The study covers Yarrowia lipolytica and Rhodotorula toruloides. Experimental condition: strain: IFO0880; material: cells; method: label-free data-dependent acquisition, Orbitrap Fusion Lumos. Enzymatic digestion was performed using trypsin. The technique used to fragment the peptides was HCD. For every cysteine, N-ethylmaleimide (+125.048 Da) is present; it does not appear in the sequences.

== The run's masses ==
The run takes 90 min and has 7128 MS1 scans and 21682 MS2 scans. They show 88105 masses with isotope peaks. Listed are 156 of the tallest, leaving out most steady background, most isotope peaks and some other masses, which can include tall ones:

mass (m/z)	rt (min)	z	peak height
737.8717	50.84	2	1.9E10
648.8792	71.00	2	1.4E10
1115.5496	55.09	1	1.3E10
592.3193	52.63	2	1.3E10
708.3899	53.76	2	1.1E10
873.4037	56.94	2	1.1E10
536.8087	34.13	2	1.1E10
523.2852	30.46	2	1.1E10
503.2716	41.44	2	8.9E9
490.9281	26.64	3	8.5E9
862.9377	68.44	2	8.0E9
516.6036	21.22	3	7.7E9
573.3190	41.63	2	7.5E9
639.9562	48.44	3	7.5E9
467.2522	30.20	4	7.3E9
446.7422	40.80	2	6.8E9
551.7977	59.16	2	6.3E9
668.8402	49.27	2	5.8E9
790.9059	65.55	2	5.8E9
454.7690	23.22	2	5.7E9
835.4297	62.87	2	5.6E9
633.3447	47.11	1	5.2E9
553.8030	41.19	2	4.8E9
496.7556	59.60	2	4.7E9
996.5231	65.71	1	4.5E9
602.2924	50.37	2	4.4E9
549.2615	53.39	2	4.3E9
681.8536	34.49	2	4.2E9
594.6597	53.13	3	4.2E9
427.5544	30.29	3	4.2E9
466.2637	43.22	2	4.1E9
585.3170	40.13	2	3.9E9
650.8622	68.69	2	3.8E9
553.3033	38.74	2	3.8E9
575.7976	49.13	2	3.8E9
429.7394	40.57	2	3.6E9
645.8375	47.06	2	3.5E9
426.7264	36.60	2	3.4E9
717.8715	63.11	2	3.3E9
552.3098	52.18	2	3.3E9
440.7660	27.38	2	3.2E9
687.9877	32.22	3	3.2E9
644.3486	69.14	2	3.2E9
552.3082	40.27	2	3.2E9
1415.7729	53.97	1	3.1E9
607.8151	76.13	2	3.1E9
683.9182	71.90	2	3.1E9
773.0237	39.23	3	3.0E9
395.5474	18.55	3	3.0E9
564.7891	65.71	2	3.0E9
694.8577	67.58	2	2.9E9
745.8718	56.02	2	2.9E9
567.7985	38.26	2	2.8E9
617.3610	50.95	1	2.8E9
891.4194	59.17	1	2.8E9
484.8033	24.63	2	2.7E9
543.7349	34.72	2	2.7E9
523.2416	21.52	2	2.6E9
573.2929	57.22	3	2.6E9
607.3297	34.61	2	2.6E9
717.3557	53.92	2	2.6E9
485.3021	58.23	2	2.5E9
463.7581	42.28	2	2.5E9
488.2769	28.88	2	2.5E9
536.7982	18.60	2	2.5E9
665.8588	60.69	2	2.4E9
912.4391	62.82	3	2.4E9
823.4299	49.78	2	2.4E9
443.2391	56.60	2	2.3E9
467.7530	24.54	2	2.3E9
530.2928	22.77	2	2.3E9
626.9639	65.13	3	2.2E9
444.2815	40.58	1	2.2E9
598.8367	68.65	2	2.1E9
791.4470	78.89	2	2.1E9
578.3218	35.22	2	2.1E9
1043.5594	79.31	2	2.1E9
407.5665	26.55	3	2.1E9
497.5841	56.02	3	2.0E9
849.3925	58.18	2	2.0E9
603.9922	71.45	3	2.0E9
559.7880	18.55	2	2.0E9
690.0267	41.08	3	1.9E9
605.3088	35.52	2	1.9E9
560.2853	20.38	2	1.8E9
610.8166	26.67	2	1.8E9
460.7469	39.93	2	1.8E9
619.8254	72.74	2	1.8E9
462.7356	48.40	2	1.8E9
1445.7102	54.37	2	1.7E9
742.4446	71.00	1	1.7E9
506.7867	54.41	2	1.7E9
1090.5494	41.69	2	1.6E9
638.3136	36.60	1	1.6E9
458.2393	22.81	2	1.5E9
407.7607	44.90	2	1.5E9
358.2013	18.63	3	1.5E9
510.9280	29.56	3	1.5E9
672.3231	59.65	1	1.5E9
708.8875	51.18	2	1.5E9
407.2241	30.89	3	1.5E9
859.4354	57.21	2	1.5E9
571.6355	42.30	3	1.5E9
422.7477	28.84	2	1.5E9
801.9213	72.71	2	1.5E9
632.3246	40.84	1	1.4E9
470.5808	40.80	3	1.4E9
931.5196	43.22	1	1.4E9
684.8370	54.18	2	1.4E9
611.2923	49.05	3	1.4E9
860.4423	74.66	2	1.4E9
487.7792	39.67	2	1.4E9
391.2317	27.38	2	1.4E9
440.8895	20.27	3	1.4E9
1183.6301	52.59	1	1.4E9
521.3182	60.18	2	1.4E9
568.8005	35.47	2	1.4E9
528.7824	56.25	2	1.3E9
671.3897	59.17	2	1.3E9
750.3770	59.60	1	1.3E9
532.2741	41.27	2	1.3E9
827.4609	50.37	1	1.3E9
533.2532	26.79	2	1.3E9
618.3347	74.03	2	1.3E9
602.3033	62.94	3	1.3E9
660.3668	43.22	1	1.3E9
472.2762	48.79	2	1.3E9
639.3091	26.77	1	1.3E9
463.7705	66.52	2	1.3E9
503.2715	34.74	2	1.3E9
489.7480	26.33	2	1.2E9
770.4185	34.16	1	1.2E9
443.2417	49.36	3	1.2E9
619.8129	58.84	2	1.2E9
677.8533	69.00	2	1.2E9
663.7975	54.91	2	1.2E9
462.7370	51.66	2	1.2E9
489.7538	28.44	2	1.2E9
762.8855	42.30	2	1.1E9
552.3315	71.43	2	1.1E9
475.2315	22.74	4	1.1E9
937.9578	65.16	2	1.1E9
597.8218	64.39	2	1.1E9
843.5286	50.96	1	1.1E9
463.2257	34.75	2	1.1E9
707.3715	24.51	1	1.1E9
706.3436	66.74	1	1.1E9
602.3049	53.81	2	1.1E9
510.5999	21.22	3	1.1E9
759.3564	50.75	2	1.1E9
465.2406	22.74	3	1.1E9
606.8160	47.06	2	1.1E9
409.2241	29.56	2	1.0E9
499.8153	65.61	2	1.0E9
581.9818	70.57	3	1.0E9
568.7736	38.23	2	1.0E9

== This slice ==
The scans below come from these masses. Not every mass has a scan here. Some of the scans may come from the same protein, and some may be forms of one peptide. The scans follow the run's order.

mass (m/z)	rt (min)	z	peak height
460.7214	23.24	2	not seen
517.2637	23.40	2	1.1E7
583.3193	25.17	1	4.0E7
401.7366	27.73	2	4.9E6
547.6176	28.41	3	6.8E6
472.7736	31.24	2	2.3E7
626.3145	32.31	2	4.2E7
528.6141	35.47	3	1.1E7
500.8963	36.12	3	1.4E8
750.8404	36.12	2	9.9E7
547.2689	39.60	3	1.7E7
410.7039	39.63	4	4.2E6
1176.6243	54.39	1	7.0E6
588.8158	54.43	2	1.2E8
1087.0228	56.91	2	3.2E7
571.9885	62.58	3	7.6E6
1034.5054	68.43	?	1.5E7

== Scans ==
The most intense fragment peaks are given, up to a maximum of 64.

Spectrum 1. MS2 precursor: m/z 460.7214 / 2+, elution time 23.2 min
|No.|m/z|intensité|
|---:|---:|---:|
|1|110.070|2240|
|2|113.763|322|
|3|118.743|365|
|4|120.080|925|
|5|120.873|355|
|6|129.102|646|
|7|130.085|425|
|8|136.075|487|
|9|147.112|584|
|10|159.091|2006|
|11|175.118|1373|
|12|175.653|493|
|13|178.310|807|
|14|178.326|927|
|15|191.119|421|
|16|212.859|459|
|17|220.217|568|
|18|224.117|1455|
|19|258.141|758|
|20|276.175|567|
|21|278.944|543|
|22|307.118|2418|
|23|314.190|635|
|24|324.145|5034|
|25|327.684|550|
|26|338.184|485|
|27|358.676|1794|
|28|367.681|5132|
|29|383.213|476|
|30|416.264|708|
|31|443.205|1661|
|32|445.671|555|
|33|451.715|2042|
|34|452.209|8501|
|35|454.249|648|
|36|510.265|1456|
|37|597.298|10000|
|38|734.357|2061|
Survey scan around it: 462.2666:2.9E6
Possible sequences:
  WHSATYR	0.98
From: Coatomer subunit beta' (FGENESH: predicted gene_1.424, A0A0K3C6U5)
Peak identities: Imm-H at 110.070 | Imm-Y at 136.075 | Imm-W at 159.091 | y1 at 175.118 | b2 at 324.145 | y2 at 338.184 | y6-H2O++ at 358.676 | y6++ at 367.681 | precursor-H2O++ at 451.715 | precursor-NH3++ at 452.209 | y4 at 510.265 | y5 at 597.298 | y6 at 734.357

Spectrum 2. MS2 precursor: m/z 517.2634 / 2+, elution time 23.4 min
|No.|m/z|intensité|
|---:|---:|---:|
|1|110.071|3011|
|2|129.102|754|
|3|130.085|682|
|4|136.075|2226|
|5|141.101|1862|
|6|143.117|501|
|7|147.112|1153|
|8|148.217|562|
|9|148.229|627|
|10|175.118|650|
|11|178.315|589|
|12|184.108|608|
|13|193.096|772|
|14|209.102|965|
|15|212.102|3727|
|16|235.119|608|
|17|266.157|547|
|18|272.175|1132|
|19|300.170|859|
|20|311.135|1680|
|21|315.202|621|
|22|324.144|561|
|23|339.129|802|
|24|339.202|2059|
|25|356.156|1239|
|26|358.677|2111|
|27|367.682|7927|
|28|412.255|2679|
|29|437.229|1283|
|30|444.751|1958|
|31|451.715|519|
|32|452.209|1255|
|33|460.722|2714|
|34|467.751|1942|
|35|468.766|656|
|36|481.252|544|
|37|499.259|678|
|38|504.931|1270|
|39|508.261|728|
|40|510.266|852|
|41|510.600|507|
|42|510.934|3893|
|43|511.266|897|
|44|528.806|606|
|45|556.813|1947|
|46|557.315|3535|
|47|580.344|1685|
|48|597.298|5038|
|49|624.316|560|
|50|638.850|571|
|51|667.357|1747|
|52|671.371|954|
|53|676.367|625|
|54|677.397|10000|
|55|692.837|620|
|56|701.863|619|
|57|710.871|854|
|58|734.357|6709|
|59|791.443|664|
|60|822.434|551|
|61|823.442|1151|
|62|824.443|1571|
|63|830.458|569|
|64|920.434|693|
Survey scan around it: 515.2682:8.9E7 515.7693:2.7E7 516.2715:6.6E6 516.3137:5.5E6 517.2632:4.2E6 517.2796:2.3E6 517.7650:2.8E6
Compared with scan 1, this peptide measures about 113.08 Da heavier. The peaks in common include scan 1's y1, y4, y5, y6 and y6++. Shifted by that mass: that scan's b2 to 437.229 (b3 here).
Possible sequences:
  IWHSATYR	0.95
From: Coatomer subunit beta' (FGENESH: predicted gene_1.424, A0A0K3C6U5)
Peak identities: Imm-H at 110.071 | Imm-Y at 136.075 | y1 at 175.118 | a2 at 272.175 | b2 at 300.170 | y6-H2O++ at 358.677 | y6++ at 367.682 | b3 at 437.229 | y7-H2O++ at 451.715 | y7-NH3++ at 452.209 | y7++ at 460.722 | precursor-H2O++ at 508.261 | y4 at 510.266 | y5 at 597.298 | y6 at 734.357 | y7 at 920.434

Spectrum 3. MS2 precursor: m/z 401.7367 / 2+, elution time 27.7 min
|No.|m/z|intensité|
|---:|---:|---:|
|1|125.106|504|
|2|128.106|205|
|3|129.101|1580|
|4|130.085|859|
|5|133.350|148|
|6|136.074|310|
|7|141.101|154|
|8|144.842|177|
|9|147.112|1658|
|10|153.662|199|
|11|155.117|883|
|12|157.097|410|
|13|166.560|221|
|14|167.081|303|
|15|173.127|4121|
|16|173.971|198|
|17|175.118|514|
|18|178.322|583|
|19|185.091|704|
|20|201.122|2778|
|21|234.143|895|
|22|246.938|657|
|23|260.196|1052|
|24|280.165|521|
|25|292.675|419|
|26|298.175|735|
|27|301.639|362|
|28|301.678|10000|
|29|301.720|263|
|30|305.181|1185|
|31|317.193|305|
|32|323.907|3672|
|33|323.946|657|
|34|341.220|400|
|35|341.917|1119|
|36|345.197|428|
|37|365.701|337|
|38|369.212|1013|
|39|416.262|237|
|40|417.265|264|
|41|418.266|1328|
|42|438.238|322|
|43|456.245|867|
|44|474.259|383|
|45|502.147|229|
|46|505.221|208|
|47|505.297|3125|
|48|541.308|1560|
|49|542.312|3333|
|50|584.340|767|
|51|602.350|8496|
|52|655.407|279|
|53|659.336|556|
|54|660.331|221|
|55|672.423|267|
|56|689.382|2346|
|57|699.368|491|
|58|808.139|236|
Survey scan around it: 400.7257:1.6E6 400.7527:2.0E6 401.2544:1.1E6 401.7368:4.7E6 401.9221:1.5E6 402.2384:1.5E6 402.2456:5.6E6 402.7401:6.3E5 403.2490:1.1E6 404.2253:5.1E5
Possible sequences:
  LSPSLASK	0.99
From: BY PROTMAP: gi|647403442|emb|CDR49556.1| RHTO0S28e00342g1_1 [Rhodosporidium toruloides] (FGENESH: predicted gene_5.247, A0A0K3CI09)
Peak identities: y1-H2O at 129.101 | y1-NH3 at 130.085 | y1 at 147.112 | int(SP-CO) at 157.097 | int(SP-H2O) at 167.081 | a2 at 173.127 | int(SP) at 185.091 | b2 at 201.122 | y2 at 234.143 | b3-H2O at 280.165 | y6-H2O++ at 292.675 | b3 at 298.175 | y6++ at 301.678 | y3 at 305.181 | y7++ at 345.197 | int(PSLA) at 369.212 | y4 at 418.266 | int(PSLAS) at 456.245 | y5 at 505.297 | y6-H2O at 584.340 | y6 at 602.350 | y7 at 689.382

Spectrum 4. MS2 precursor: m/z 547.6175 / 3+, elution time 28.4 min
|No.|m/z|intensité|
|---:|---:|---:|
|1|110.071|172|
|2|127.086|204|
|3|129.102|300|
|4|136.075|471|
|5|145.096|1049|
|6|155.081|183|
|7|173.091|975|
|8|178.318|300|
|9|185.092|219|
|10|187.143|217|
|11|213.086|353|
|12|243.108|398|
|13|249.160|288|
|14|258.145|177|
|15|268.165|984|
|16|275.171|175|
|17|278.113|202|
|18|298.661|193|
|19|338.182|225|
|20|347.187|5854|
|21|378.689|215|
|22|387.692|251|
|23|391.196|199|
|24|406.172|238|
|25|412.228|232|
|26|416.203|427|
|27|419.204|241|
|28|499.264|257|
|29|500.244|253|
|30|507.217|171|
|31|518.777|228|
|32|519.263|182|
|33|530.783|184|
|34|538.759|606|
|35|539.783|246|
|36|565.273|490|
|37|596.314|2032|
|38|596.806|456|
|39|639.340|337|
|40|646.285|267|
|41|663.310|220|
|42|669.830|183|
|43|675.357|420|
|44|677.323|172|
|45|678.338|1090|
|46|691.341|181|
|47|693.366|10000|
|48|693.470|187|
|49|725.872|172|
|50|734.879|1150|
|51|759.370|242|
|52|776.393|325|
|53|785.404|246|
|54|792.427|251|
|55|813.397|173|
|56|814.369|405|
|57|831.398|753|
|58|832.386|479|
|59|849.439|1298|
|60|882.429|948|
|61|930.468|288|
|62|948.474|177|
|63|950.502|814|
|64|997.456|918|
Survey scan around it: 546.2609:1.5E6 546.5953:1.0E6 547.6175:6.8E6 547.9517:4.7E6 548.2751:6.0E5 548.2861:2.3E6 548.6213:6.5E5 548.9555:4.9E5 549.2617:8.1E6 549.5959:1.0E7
Possible sequences:
  ATLYNQTGVPPSHQK	0.99
From: BAG domain-containing protein (AAT19DRAFT_13298, A0A2T0AE40)
Peak identities: Imm-H at 110.071 | y1-H2O at 129.102 | Imm-Y at 136.075 | a2 at 145.096 | b2-H2O at 155.081 | b2 at 173.091 | int(PS) at 185.092 | int(NQ) at 243.108 | y2-NH3 at 258.145 | b3-H2O at 268.165 | y2 at 275.171 | int(YN) at 278.113 | y5++ at 298.661 | y6-H2O++ at 338.182 | y6++ at 347.187 | int(LYN) at 391.196 | int(YNQ) at 406.172 | y3 at 412.228 | int(PPSH) at 419.204 | y4 at 499.264 | int(YNQT) at 507.217 | y10-H2O++ at 530.783 | y10++ at 539.783 | y5 at 596.314 | y11++ at 596.806 | y12-NH3++ at 669.830 | y6-H2O at 675.357 | y12++ at 678.338 | b6 at 691.341 | y6 at 693.366 | y13-H2O++ at 725.872 | y13++ at 734.879 | y14-H2O++ at 776.393 | y14++ at 785.404 | y7 at 792.427 | b8-H2O at 831.398 | b8-NH3 at 832.386 | b9-H2O at 930.468 | b9 at 948.474 | y9 at 950.502

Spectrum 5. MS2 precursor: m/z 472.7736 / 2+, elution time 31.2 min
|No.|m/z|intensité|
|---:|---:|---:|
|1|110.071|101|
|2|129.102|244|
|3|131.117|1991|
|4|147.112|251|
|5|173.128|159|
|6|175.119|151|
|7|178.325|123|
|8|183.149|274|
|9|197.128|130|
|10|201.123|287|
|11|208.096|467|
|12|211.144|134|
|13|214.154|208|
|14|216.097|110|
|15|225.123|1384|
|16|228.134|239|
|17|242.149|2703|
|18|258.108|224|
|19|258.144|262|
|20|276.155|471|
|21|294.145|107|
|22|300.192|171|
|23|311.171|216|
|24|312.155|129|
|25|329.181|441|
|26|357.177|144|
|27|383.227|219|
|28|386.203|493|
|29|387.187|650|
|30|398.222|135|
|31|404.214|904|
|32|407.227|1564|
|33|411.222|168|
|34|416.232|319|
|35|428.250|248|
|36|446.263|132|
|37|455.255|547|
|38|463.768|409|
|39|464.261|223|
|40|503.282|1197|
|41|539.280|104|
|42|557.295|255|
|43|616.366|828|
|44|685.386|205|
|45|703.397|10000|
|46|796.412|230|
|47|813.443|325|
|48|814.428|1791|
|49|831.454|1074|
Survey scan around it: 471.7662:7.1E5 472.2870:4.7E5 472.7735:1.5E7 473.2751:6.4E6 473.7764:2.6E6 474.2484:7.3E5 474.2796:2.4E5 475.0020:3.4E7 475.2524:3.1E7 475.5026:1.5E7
Possible sequences:
  LQSLVQEK	0.99
From: BY PROTMAP: gi|647403442|emb|CDR49556.1| RHTO0S28e00342g1_1 [Rhodosporidium toruloides] (FGENESH: predicted gene_5.247, A0A0K3CI09)
Peak identities: y1-H2O at 129.102 | y1 at 147.112 | int(SL-CO) at 173.128 | int(SL) at 201.123 | a2 at 214.154 | int(QS) at 216.097 | b2-NH3 at 225.123 | int(VQ) at 228.134 | b2 at 242.149 | int(QE) at 258.108 | y2-H2O at 258.144 | y2 at 276.155 | int(SLV) at 300.192 | b3-H2O at 311.171 | b3-NH3 at 312.155 | b3 at 329.181 | int(VQE) at 357.177 | y3-H2O at 386.203 | y3-NH3 at 387.187 | y3 at 404.214 | y7-H2O++ at 407.227 | y7++ at 416.232 | int(QSLV) at 428.250 | precursor-H2O++ at 463.768 | precursor-NH3++ at 464.261 | y4 at 503.282 | y5 at 616.366 | y6-H2O at 685.386 | y6 at 703.397 | y7-H2O at 813.443 | y7-NH3 at 814.428 | y7 at 831.454

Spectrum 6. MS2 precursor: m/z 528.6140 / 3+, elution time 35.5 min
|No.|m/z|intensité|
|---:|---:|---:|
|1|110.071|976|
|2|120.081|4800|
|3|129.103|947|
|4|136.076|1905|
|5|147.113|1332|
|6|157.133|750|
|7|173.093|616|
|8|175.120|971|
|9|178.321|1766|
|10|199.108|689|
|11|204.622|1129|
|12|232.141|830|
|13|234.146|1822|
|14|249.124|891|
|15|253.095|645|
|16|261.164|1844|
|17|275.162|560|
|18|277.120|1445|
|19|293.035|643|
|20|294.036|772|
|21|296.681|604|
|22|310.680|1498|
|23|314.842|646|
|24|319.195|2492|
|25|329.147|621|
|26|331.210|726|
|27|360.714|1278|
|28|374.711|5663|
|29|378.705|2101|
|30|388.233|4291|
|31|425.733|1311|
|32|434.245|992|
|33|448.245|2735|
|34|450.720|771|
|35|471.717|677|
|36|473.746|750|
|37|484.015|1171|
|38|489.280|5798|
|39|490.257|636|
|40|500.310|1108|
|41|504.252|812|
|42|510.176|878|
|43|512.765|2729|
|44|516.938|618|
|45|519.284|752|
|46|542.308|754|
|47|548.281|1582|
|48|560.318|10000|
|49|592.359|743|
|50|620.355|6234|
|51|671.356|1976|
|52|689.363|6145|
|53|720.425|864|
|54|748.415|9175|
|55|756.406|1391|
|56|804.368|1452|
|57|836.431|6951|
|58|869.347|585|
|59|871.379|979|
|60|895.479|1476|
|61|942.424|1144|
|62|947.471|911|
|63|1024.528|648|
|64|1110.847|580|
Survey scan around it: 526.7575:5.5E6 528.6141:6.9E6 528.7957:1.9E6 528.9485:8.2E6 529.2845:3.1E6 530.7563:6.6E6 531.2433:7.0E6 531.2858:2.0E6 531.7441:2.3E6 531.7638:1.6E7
Possible sequences:
  PRTPPAQFEATGVGR	0.99
From: BY PROTMAP: gi|647403442|emb|CDR49556.1| RHTO0S28e00342g1_1 [Rhodosporidium toruloides] (FGENESH: predicted gene_5.247, A0A0K3CI09)
Peak identities: Imm-F at 120.081 | int(AT) at 173.093 | y1 at 175.120 | int(TP) at 199.108 | y2 at 232.141 | int(FE-CO) at 249.124 | b5++ at 275.162 | int(FE) at 277.120 | b6++ at 310.680 | y3 at 331.210 | b7++ at 374.711 | y4 at 388.233 | b8++ at 448.245 | y9-H2O++ at 473.746 | y5 at 489.280 | b9-NH3++ at 504.252 | b9++ at 512.765 | y6-H2O at 542.308 | b10++ at 548.281 | y6 at 560.318 | a6 at 592.359 | b6 at 620.355 | y7-H2O at 671.356 | y7 at 689.363 | b7 at 748.415 | y8 at 836.431 | b8 at 895.479 | y9-NH3 at 947.471 | b9 at 1024.528

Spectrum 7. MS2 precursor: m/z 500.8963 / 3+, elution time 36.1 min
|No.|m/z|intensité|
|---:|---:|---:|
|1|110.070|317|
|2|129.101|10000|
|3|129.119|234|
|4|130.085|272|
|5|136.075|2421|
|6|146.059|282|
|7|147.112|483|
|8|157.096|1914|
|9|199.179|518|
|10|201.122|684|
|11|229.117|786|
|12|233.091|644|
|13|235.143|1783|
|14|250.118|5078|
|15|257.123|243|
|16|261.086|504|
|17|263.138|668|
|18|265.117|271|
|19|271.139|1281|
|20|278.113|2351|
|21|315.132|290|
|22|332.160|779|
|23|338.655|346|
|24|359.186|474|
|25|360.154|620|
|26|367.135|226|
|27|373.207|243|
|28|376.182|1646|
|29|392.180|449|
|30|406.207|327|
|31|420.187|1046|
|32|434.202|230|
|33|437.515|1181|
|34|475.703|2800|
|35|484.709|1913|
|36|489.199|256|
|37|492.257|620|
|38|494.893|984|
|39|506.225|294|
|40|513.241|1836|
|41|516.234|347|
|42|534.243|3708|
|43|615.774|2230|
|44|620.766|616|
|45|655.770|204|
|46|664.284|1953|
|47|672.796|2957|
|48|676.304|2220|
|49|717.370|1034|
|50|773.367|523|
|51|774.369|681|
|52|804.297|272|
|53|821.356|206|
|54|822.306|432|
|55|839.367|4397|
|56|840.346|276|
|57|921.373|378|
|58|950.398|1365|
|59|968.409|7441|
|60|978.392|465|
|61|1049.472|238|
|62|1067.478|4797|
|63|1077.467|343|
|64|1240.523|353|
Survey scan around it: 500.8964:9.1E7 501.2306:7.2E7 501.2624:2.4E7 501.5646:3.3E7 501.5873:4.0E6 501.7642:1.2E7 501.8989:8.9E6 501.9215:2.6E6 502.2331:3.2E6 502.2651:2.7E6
Possible sequences:
  GVNYVEYYHGGDK	0.99
From: Coatomer subunit beta' (FGENESH: predicted gene_1.424, A0A0K3C6U5)
Peak identities: Imm-H at 110.070 | a2 at 129.101 | y1-NH3 at 130.085 | Imm-Y at 136.075 | y1 at 147.112 | b2 at 157.096 | int(VE-CO) at 201.122 | int(VE) at 229.117 | int(YV-CO) at 235.143 | int(NY-CO) at 250.118 | y5++ at 257.123 | int(YV) at 263.138 | b3 at 271.139 | int(NY) at 278.113 | y6++ at 338.655 | int(HGGD) at 367.135 | y4 at 376.182 | int(YVE) at 392.180 | a4 at 406.207 | y7++ at 420.187 | b4 at 434.202 | y8-H2O++ at 475.703 | y8++ at 484.709 | precursor-H2O+++ at 494.893 | int(NYVE) at 506.225 | y5 at 513.241 | y9++ at 534.243 | y10++ at 615.774 | y11-NH3++ at 664.284 | y11++ at 672.796 | y6 at 676.304 | y7-H2O at 821.356 | y7 at 839.367 | y8-H2O at 950.398 | y8 at 968.409 | y9-H2O at 1049.472 | y9 at 1067.478

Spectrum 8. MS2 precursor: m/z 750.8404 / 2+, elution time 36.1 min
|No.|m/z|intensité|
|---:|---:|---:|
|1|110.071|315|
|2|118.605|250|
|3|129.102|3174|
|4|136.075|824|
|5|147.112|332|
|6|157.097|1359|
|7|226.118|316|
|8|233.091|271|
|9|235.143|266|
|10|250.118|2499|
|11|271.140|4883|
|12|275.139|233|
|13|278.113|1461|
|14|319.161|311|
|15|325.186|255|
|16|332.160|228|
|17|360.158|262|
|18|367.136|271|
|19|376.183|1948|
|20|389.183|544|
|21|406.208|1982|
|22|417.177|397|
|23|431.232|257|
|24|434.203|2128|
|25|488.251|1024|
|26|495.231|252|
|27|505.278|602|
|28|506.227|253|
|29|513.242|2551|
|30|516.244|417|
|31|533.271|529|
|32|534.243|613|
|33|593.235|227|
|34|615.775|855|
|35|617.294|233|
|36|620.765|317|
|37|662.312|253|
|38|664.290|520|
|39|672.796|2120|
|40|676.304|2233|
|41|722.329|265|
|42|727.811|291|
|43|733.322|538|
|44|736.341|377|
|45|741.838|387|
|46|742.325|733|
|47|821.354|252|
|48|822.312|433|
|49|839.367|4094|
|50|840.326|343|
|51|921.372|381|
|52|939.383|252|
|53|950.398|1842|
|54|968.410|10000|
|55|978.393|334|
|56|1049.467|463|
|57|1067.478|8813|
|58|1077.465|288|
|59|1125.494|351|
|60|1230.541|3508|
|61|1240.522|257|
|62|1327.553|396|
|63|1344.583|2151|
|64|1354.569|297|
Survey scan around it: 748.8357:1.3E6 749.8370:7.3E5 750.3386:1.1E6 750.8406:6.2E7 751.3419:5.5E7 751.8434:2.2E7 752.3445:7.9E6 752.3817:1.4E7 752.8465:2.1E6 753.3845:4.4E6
The same neutral mass as scan 7, at another charge and at about the same time. Shared peaks include scan 7's y5, y6, y7, y8, y9, y9++, y10++ and y11++.
Possible sequences:
  GVNYVEYYHGGDK	0.99
From: Coatomer subunit beta' (FGENESH: predicted gene_1.424, A0A0K3C6U5)
Peak identities: Imm-H at 110.071 | a2 at 129.102 | Imm-Y at 136.075 | y1 at 147.112 | b2 at 157.097 | int(NY-CO) at 250.118 | b3 at 271.140 | int(NY) at 278.113 | y3 at 319.161 | int(HGGD) at 367.136 | y4 at 376.183 | a4 at 406.208 | b4-NH3 at 417.177 | b4 at 434.203 | y5-H2O at 495.231 | a5 at 505.278 | int(NYVE) at 506.227 | y5 at 513.242 | b5-NH3 at 516.244 | b5 at 533.271 | y9++ at 534.243 | int(EYYH) at 593.235 | y10++ at 615.775 | b6 at 662.312 | y11++ at 672.796 | y6 at 676.304 | y12++ at 722.329 | precursor-H2O++ at 741.838 | precursor-NH3++ at 742.325 | y7-H2O at 821.354 | y7 at 839.367 | y8-H2O at 950.398 | y8 at 968.410 | y9-H2O at 1049.467 | y9 at 1067.478 | b9 at 1125.494 | y10 at 1230.541 | y11-NH3 at 1327.553 | y11 at 1344.583 | b12 at 1354.569

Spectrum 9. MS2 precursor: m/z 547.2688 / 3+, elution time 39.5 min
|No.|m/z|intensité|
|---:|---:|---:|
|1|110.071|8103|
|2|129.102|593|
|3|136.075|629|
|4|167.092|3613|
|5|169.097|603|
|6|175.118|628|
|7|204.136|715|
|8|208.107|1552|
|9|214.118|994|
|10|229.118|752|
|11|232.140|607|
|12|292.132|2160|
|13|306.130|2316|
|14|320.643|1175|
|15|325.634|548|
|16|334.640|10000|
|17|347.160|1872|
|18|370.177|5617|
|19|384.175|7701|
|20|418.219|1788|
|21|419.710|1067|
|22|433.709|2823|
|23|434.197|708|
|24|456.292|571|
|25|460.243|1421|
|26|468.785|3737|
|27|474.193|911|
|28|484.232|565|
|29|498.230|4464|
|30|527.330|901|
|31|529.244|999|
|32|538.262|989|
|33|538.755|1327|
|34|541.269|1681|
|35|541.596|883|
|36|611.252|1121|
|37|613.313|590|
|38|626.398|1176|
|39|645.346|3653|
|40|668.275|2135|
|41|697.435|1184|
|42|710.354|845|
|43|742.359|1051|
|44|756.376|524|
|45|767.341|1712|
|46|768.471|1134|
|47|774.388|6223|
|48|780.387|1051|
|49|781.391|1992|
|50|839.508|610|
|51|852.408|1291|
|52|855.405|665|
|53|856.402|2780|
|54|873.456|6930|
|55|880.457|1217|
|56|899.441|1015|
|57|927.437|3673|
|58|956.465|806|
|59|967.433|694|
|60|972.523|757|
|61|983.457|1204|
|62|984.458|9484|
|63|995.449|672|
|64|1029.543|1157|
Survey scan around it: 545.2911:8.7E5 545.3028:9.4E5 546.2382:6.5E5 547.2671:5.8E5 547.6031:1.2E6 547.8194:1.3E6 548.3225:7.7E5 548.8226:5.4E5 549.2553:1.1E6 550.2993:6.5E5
Possible sequences:
  SRDDHGVVEVQWGR	0.99
From: BAG domain-containing protein (AAT19DRAFT_13298, A0A2T0AE40)
Peak identities: Imm-H at 110.071 | y1 at 175.118 | int(VE) at 229.118 | y2 at 232.140 | b5++ at 306.130 | b6-H2O++ at 325.634 | b6++ at 334.640 | b7++ at 384.175 | y3 at 418.219 | b8++ at 433.709 | b4 at 474.193 | b9++ at 498.230 | b10-H2O++ at 538.755 | precursor-H2O+++ at 541.269 | precursor-NH3+++ at 541.596 | b5 at 611.252 | y5 at 645.346 | b6 at 668.275 | y6-H2O at 756.376 | b7 at 767.341 | y6 at 774.388 | y7 at 873.456 | y8 at 972.523 | b9 at 995.449 | y9 at 1029.543

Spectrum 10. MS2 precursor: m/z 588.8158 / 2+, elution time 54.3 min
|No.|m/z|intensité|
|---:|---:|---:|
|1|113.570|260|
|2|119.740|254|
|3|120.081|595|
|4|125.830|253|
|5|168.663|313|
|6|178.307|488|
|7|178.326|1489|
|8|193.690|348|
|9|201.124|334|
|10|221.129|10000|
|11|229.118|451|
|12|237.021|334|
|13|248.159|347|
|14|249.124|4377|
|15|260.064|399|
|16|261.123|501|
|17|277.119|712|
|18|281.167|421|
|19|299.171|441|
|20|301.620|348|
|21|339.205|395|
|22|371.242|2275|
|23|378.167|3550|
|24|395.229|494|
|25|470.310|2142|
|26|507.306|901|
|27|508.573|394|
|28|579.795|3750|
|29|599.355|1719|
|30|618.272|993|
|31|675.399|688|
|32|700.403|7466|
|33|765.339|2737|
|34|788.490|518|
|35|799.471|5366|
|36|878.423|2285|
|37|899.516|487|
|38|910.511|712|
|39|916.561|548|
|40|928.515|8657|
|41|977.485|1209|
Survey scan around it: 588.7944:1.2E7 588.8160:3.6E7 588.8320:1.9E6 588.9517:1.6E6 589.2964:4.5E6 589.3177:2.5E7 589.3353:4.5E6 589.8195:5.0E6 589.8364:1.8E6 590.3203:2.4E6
Possible sequences:
  TFEVTEVPVR	0.99
From: Coatomer subunit beta' (FGENESH: predicted gene_1.424, A0A0K3C6U5)
Peak identities: Imm-F at 120.081 | int(VT) at 201.124 | a2 at 221.129 | int(EV) at 229.118 | b2 at 249.124 | int(FE) at 277.119 | y3 at 371.242 | b3 at 378.167 | y4 at 470.310 | y5 at 599.355 | y6 at 700.403 | y7 at 799.471 | y8-H2O at 910.511 | y8 at 928.515

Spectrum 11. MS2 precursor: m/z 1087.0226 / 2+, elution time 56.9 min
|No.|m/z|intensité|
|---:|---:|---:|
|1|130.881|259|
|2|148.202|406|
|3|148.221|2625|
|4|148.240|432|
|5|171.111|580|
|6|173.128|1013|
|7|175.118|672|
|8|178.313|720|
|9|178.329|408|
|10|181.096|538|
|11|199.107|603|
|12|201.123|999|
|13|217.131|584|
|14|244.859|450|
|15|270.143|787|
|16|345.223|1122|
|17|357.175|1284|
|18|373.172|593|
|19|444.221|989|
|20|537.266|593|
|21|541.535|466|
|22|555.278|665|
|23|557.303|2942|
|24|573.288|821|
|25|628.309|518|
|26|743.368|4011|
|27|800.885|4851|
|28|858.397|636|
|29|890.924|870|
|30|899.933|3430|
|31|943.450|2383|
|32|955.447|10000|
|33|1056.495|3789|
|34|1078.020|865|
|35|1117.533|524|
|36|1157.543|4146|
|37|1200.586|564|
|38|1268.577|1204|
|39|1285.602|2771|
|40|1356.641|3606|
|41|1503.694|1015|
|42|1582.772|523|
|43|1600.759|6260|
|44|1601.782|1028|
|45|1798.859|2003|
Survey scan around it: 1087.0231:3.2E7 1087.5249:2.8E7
Possible sequences:
  SLSSPTPFAQTTPDGEPDVAR	0.99
From: BY PROTMAP: gi|647403442|emb|CDR49556.1| RHTO0S28e00342g1_1 [Rhodosporidium toruloides] (FGENESH: predicted gene_5.247, A0A0K3CI09)
Peak identities: int(VA) at 171.111 | a2 at 173.128 | y1 at 175.118 | int(PT-H2O) at 181.096 | int(PT) at 199.107 | b2 at 201.123 | b3-H2O at 270.143 | y3 at 345.223 | b4-H2O at 357.175 | int(SSPT) at 373.172 | int(PFAQ) at 444.221 | b6-H2O at 555.278 | y5 at 557.303 | b6 at 573.288 | y7 at 743.368 | y15++ at 800.885 | y8 at 858.397 | y17-H2O++ at 890.924 | y17++ at 899.933 | y18++ at 943.450 | y9 at 955.447 | y10 at 1056.495 | precursor-H2O++ at 1078.020 | y11 at 1157.543 | b12-H2O at 1200.586 | y12-NH3 at 1268.577 | y12 at 1285.602 | y13 at 1356.641 | y14 at 1503.694 | y15 at 1600.759 | y17 at 1798.859

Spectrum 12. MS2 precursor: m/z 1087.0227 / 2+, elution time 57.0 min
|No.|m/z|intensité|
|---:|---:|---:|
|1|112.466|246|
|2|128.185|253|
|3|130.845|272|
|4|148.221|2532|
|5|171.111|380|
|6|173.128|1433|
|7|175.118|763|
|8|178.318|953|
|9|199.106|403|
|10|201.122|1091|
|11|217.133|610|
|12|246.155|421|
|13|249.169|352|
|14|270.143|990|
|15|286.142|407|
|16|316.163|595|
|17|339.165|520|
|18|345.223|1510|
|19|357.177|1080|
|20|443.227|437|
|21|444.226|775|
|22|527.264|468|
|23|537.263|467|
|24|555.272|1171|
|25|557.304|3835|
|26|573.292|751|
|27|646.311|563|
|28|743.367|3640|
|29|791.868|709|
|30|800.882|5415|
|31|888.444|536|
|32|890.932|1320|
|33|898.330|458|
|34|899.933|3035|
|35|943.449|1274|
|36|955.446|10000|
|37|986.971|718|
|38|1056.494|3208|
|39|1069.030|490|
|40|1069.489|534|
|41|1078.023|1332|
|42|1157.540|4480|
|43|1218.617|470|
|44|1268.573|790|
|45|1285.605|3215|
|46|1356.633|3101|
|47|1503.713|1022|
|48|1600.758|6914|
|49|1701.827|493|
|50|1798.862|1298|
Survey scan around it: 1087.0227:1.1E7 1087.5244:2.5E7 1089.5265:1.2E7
Same precursor as scan 11 and at about the same time. Recurring here: that scan's y12, y13, y14, y15, y15++, y17, y17++ and y18++.
Possible sequences:
  SLSSPTPFAQTTPDGEPDVAR	0.99
From: BY PROTMAP: gi|647403442|emb|CDR49556.1| RHTO0S28e00342g1_1 [Rhodosporidium toruloides] (FGENESH: predicted gene_5.247, A0A0K3CI09)
Peak identities: int(VA) at 171.111 | a2 at 173.128 | y1 at 175.118 | int(PT) at 199.106 | b2 at 201.122 | y2 at 246.155 | b3-H2O at 270.143 | int(SPT) at 286.142 | int(PFA) at 316.163 | y3 at 345.223 | b4-H2O at 357.177 | y4-NH3 at 443.227 | int(PFAQ) at 444.226 | b6-H2O at 555.272 | y5 at 557.304 | b6 at 573.292 | y7 at 743.367 | y15-H2O++ at 791.868 | y15++ at 800.882 | b9 at 888.444 | y17-H2O++ at 890.932 | y17++ at 899.933 | y18++ at 943.449 | y9 at 955.446 | y19++ at 986.971 | y10 at 1056.494 | precursor-H2O++ at 1078.023 | y11 at 1157.540 | b12 at 1218.617 | y12-NH3 at 1268.573 | y12 at 1285.605 | y13 at 1356.633 | y14 at 1503.713 | y15 at 1600.758 | y16 at 1701.827 | y17 at 1798.862

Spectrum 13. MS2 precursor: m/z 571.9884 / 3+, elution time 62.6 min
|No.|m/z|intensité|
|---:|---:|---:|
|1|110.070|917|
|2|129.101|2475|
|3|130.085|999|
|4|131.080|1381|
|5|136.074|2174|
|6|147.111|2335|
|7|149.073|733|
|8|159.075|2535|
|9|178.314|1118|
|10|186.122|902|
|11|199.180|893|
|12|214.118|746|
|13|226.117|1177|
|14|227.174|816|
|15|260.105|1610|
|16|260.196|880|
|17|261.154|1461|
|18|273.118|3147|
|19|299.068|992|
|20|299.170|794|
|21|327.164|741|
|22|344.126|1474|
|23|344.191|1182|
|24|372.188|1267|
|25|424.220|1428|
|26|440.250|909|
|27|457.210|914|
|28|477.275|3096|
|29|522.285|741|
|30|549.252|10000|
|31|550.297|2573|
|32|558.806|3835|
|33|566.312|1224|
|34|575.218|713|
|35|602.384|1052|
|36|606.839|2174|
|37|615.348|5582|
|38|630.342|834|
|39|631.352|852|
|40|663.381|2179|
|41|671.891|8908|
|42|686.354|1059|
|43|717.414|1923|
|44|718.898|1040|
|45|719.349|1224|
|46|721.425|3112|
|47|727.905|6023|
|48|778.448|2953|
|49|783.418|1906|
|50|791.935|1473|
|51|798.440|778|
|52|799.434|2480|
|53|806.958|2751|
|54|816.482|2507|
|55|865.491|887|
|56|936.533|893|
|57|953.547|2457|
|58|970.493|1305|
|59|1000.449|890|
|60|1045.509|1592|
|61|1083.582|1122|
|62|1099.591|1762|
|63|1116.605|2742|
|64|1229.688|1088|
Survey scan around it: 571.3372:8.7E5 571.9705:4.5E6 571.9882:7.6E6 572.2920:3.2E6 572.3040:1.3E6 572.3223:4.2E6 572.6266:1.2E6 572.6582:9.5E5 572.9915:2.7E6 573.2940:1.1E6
Possible sequences:
  TGNVIIYHVDTGAIIK	0.99
From: Coatomer subunit beta' (FGENESH: predicted gene_1.424, A0A0K3C6U5)
Peak identities: Imm-H at 110.070 | y1-H2O at 129.101 | y1-NH3 at 130.085 | a2 at 131.080 | Imm-Y at 136.074 | y1 at 147.111 | b2 at 159.075 | int(NV-CO) at 186.122 | int(II-CO) at 199.180 | int(NV) at 214.118 | int(II) at 227.174 | y2 at 260.196 | b3 at 273.118 | a4 at 344.191 | b4 at 372.188 | y9++ at 477.275 | y10-NH3++ at 550.297 | y10++ at 558.806 | precursor-NH3+++ at 566.312 | y6 at 602.384 | y11-NH3++ at 606.839 | y11++ at 615.348 | y12-NH3++ at 663.381 | y12++ at 671.891 | y7 at 717.414 | y13++ at 721.425 | y14++ at 778.448 | y15-NH3++ at 798.440 | y15++ at 806.958 | y8 at 816.482 | y9 at 953.547 | y10 at 1116.605 | y11 at 1229.688

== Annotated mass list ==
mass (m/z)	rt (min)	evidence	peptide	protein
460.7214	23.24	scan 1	WHSATYR	Coatomer subunit beta' (A0A0K3C6U5)
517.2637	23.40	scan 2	IWHSATYR	Coatomer subunit beta' (A0A0K3C6U5)
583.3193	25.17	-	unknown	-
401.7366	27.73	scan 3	LSPSLASK	BY PROTMAP: gi|647403442|emb|CDR49556.1| RHTO0S28e00342g1_1 [Rhodosporidium toruloides] (A0A0K3CI09)
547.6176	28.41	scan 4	ATLYNQTGVPPSHQK	BAG domain-containing protein (A0A2T0AE40)
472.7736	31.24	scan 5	LQSLVQEK	BY PROTMAP: gi|647403442|emb|CDR49556.1| RHTO0S28e00342g1_1 [Rhodosporidium toruloides] (A0A0K3CI09)
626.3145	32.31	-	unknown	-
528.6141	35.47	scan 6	PRTPPAQFEATGVGR	BY PROTMAP: gi|647403442|emb|CDR49556.1| RHTO0S28e00342g1_1 [Rhodosporidium toruloides] (A0A0K3CI09)
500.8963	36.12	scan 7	GVNYVEYYHGGDK	Coatomer subunit beta' (A0A0K3C6U5)
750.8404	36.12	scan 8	GVNYVEYYHGGDK	Coatomer subunit beta' (A0A0K3C6U5)
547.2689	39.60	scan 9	SRDDHGVVEVQWGR	BAG domain-containing protein (A0A2T0AE40)
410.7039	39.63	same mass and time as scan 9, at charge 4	SRDDHGVVEVQWGR	BAG domain-containing protein (A0A2T0AE40)
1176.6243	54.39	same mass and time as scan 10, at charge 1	TFEVTEVPVR	Coatomer subunit beta' (A0A0K3C6U5)
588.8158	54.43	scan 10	TFEVTEVPVR	Coatomer subunit beta' (A0A0K3C6U5)
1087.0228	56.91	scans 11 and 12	SLSSPTPFAQTTPDGEPDVAR	BY PROTMAP: gi|647403442|emb|CDR49556.1| RHTO0S28e00342g1_1 [Rhodosporidium toruloides] (A0A0K3CI09)
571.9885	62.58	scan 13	TGNVIIYHVDTGAIIK	Coatomer subunit beta' (A0A0K3C6U5)
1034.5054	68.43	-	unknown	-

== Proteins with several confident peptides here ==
- Scans 1, 2, 7, 8, 10 and 13: 5 peptides of Coatomer subunit beta' (FGENESH: predicted gene_1.424, A0A0K3C6U5). These scans cover residues 35-60, 186-198 and 254-261 of its 900 residues.
- Scans 3, 5, 6, 11 and 12: 4 peptides of BY PROTMAP: gi|647403442|emb|CDR49556.1| RHTO0S28e00342g1_1 [Rhodosporidium toruloides] (FGENESH: predicted gene_5.247, A0A0K3CI09). These scans cover residues 108-128, 951-958, 994-1008 and 1626-1633 of its 1715 residues.
- Scans 4 and 9: 2 peptides of BAG domain-containing protein (AAT19DRAFT_13298, A0A2T0AE40). These scans cover residues 98-111 and 130-144 of its 368 residues.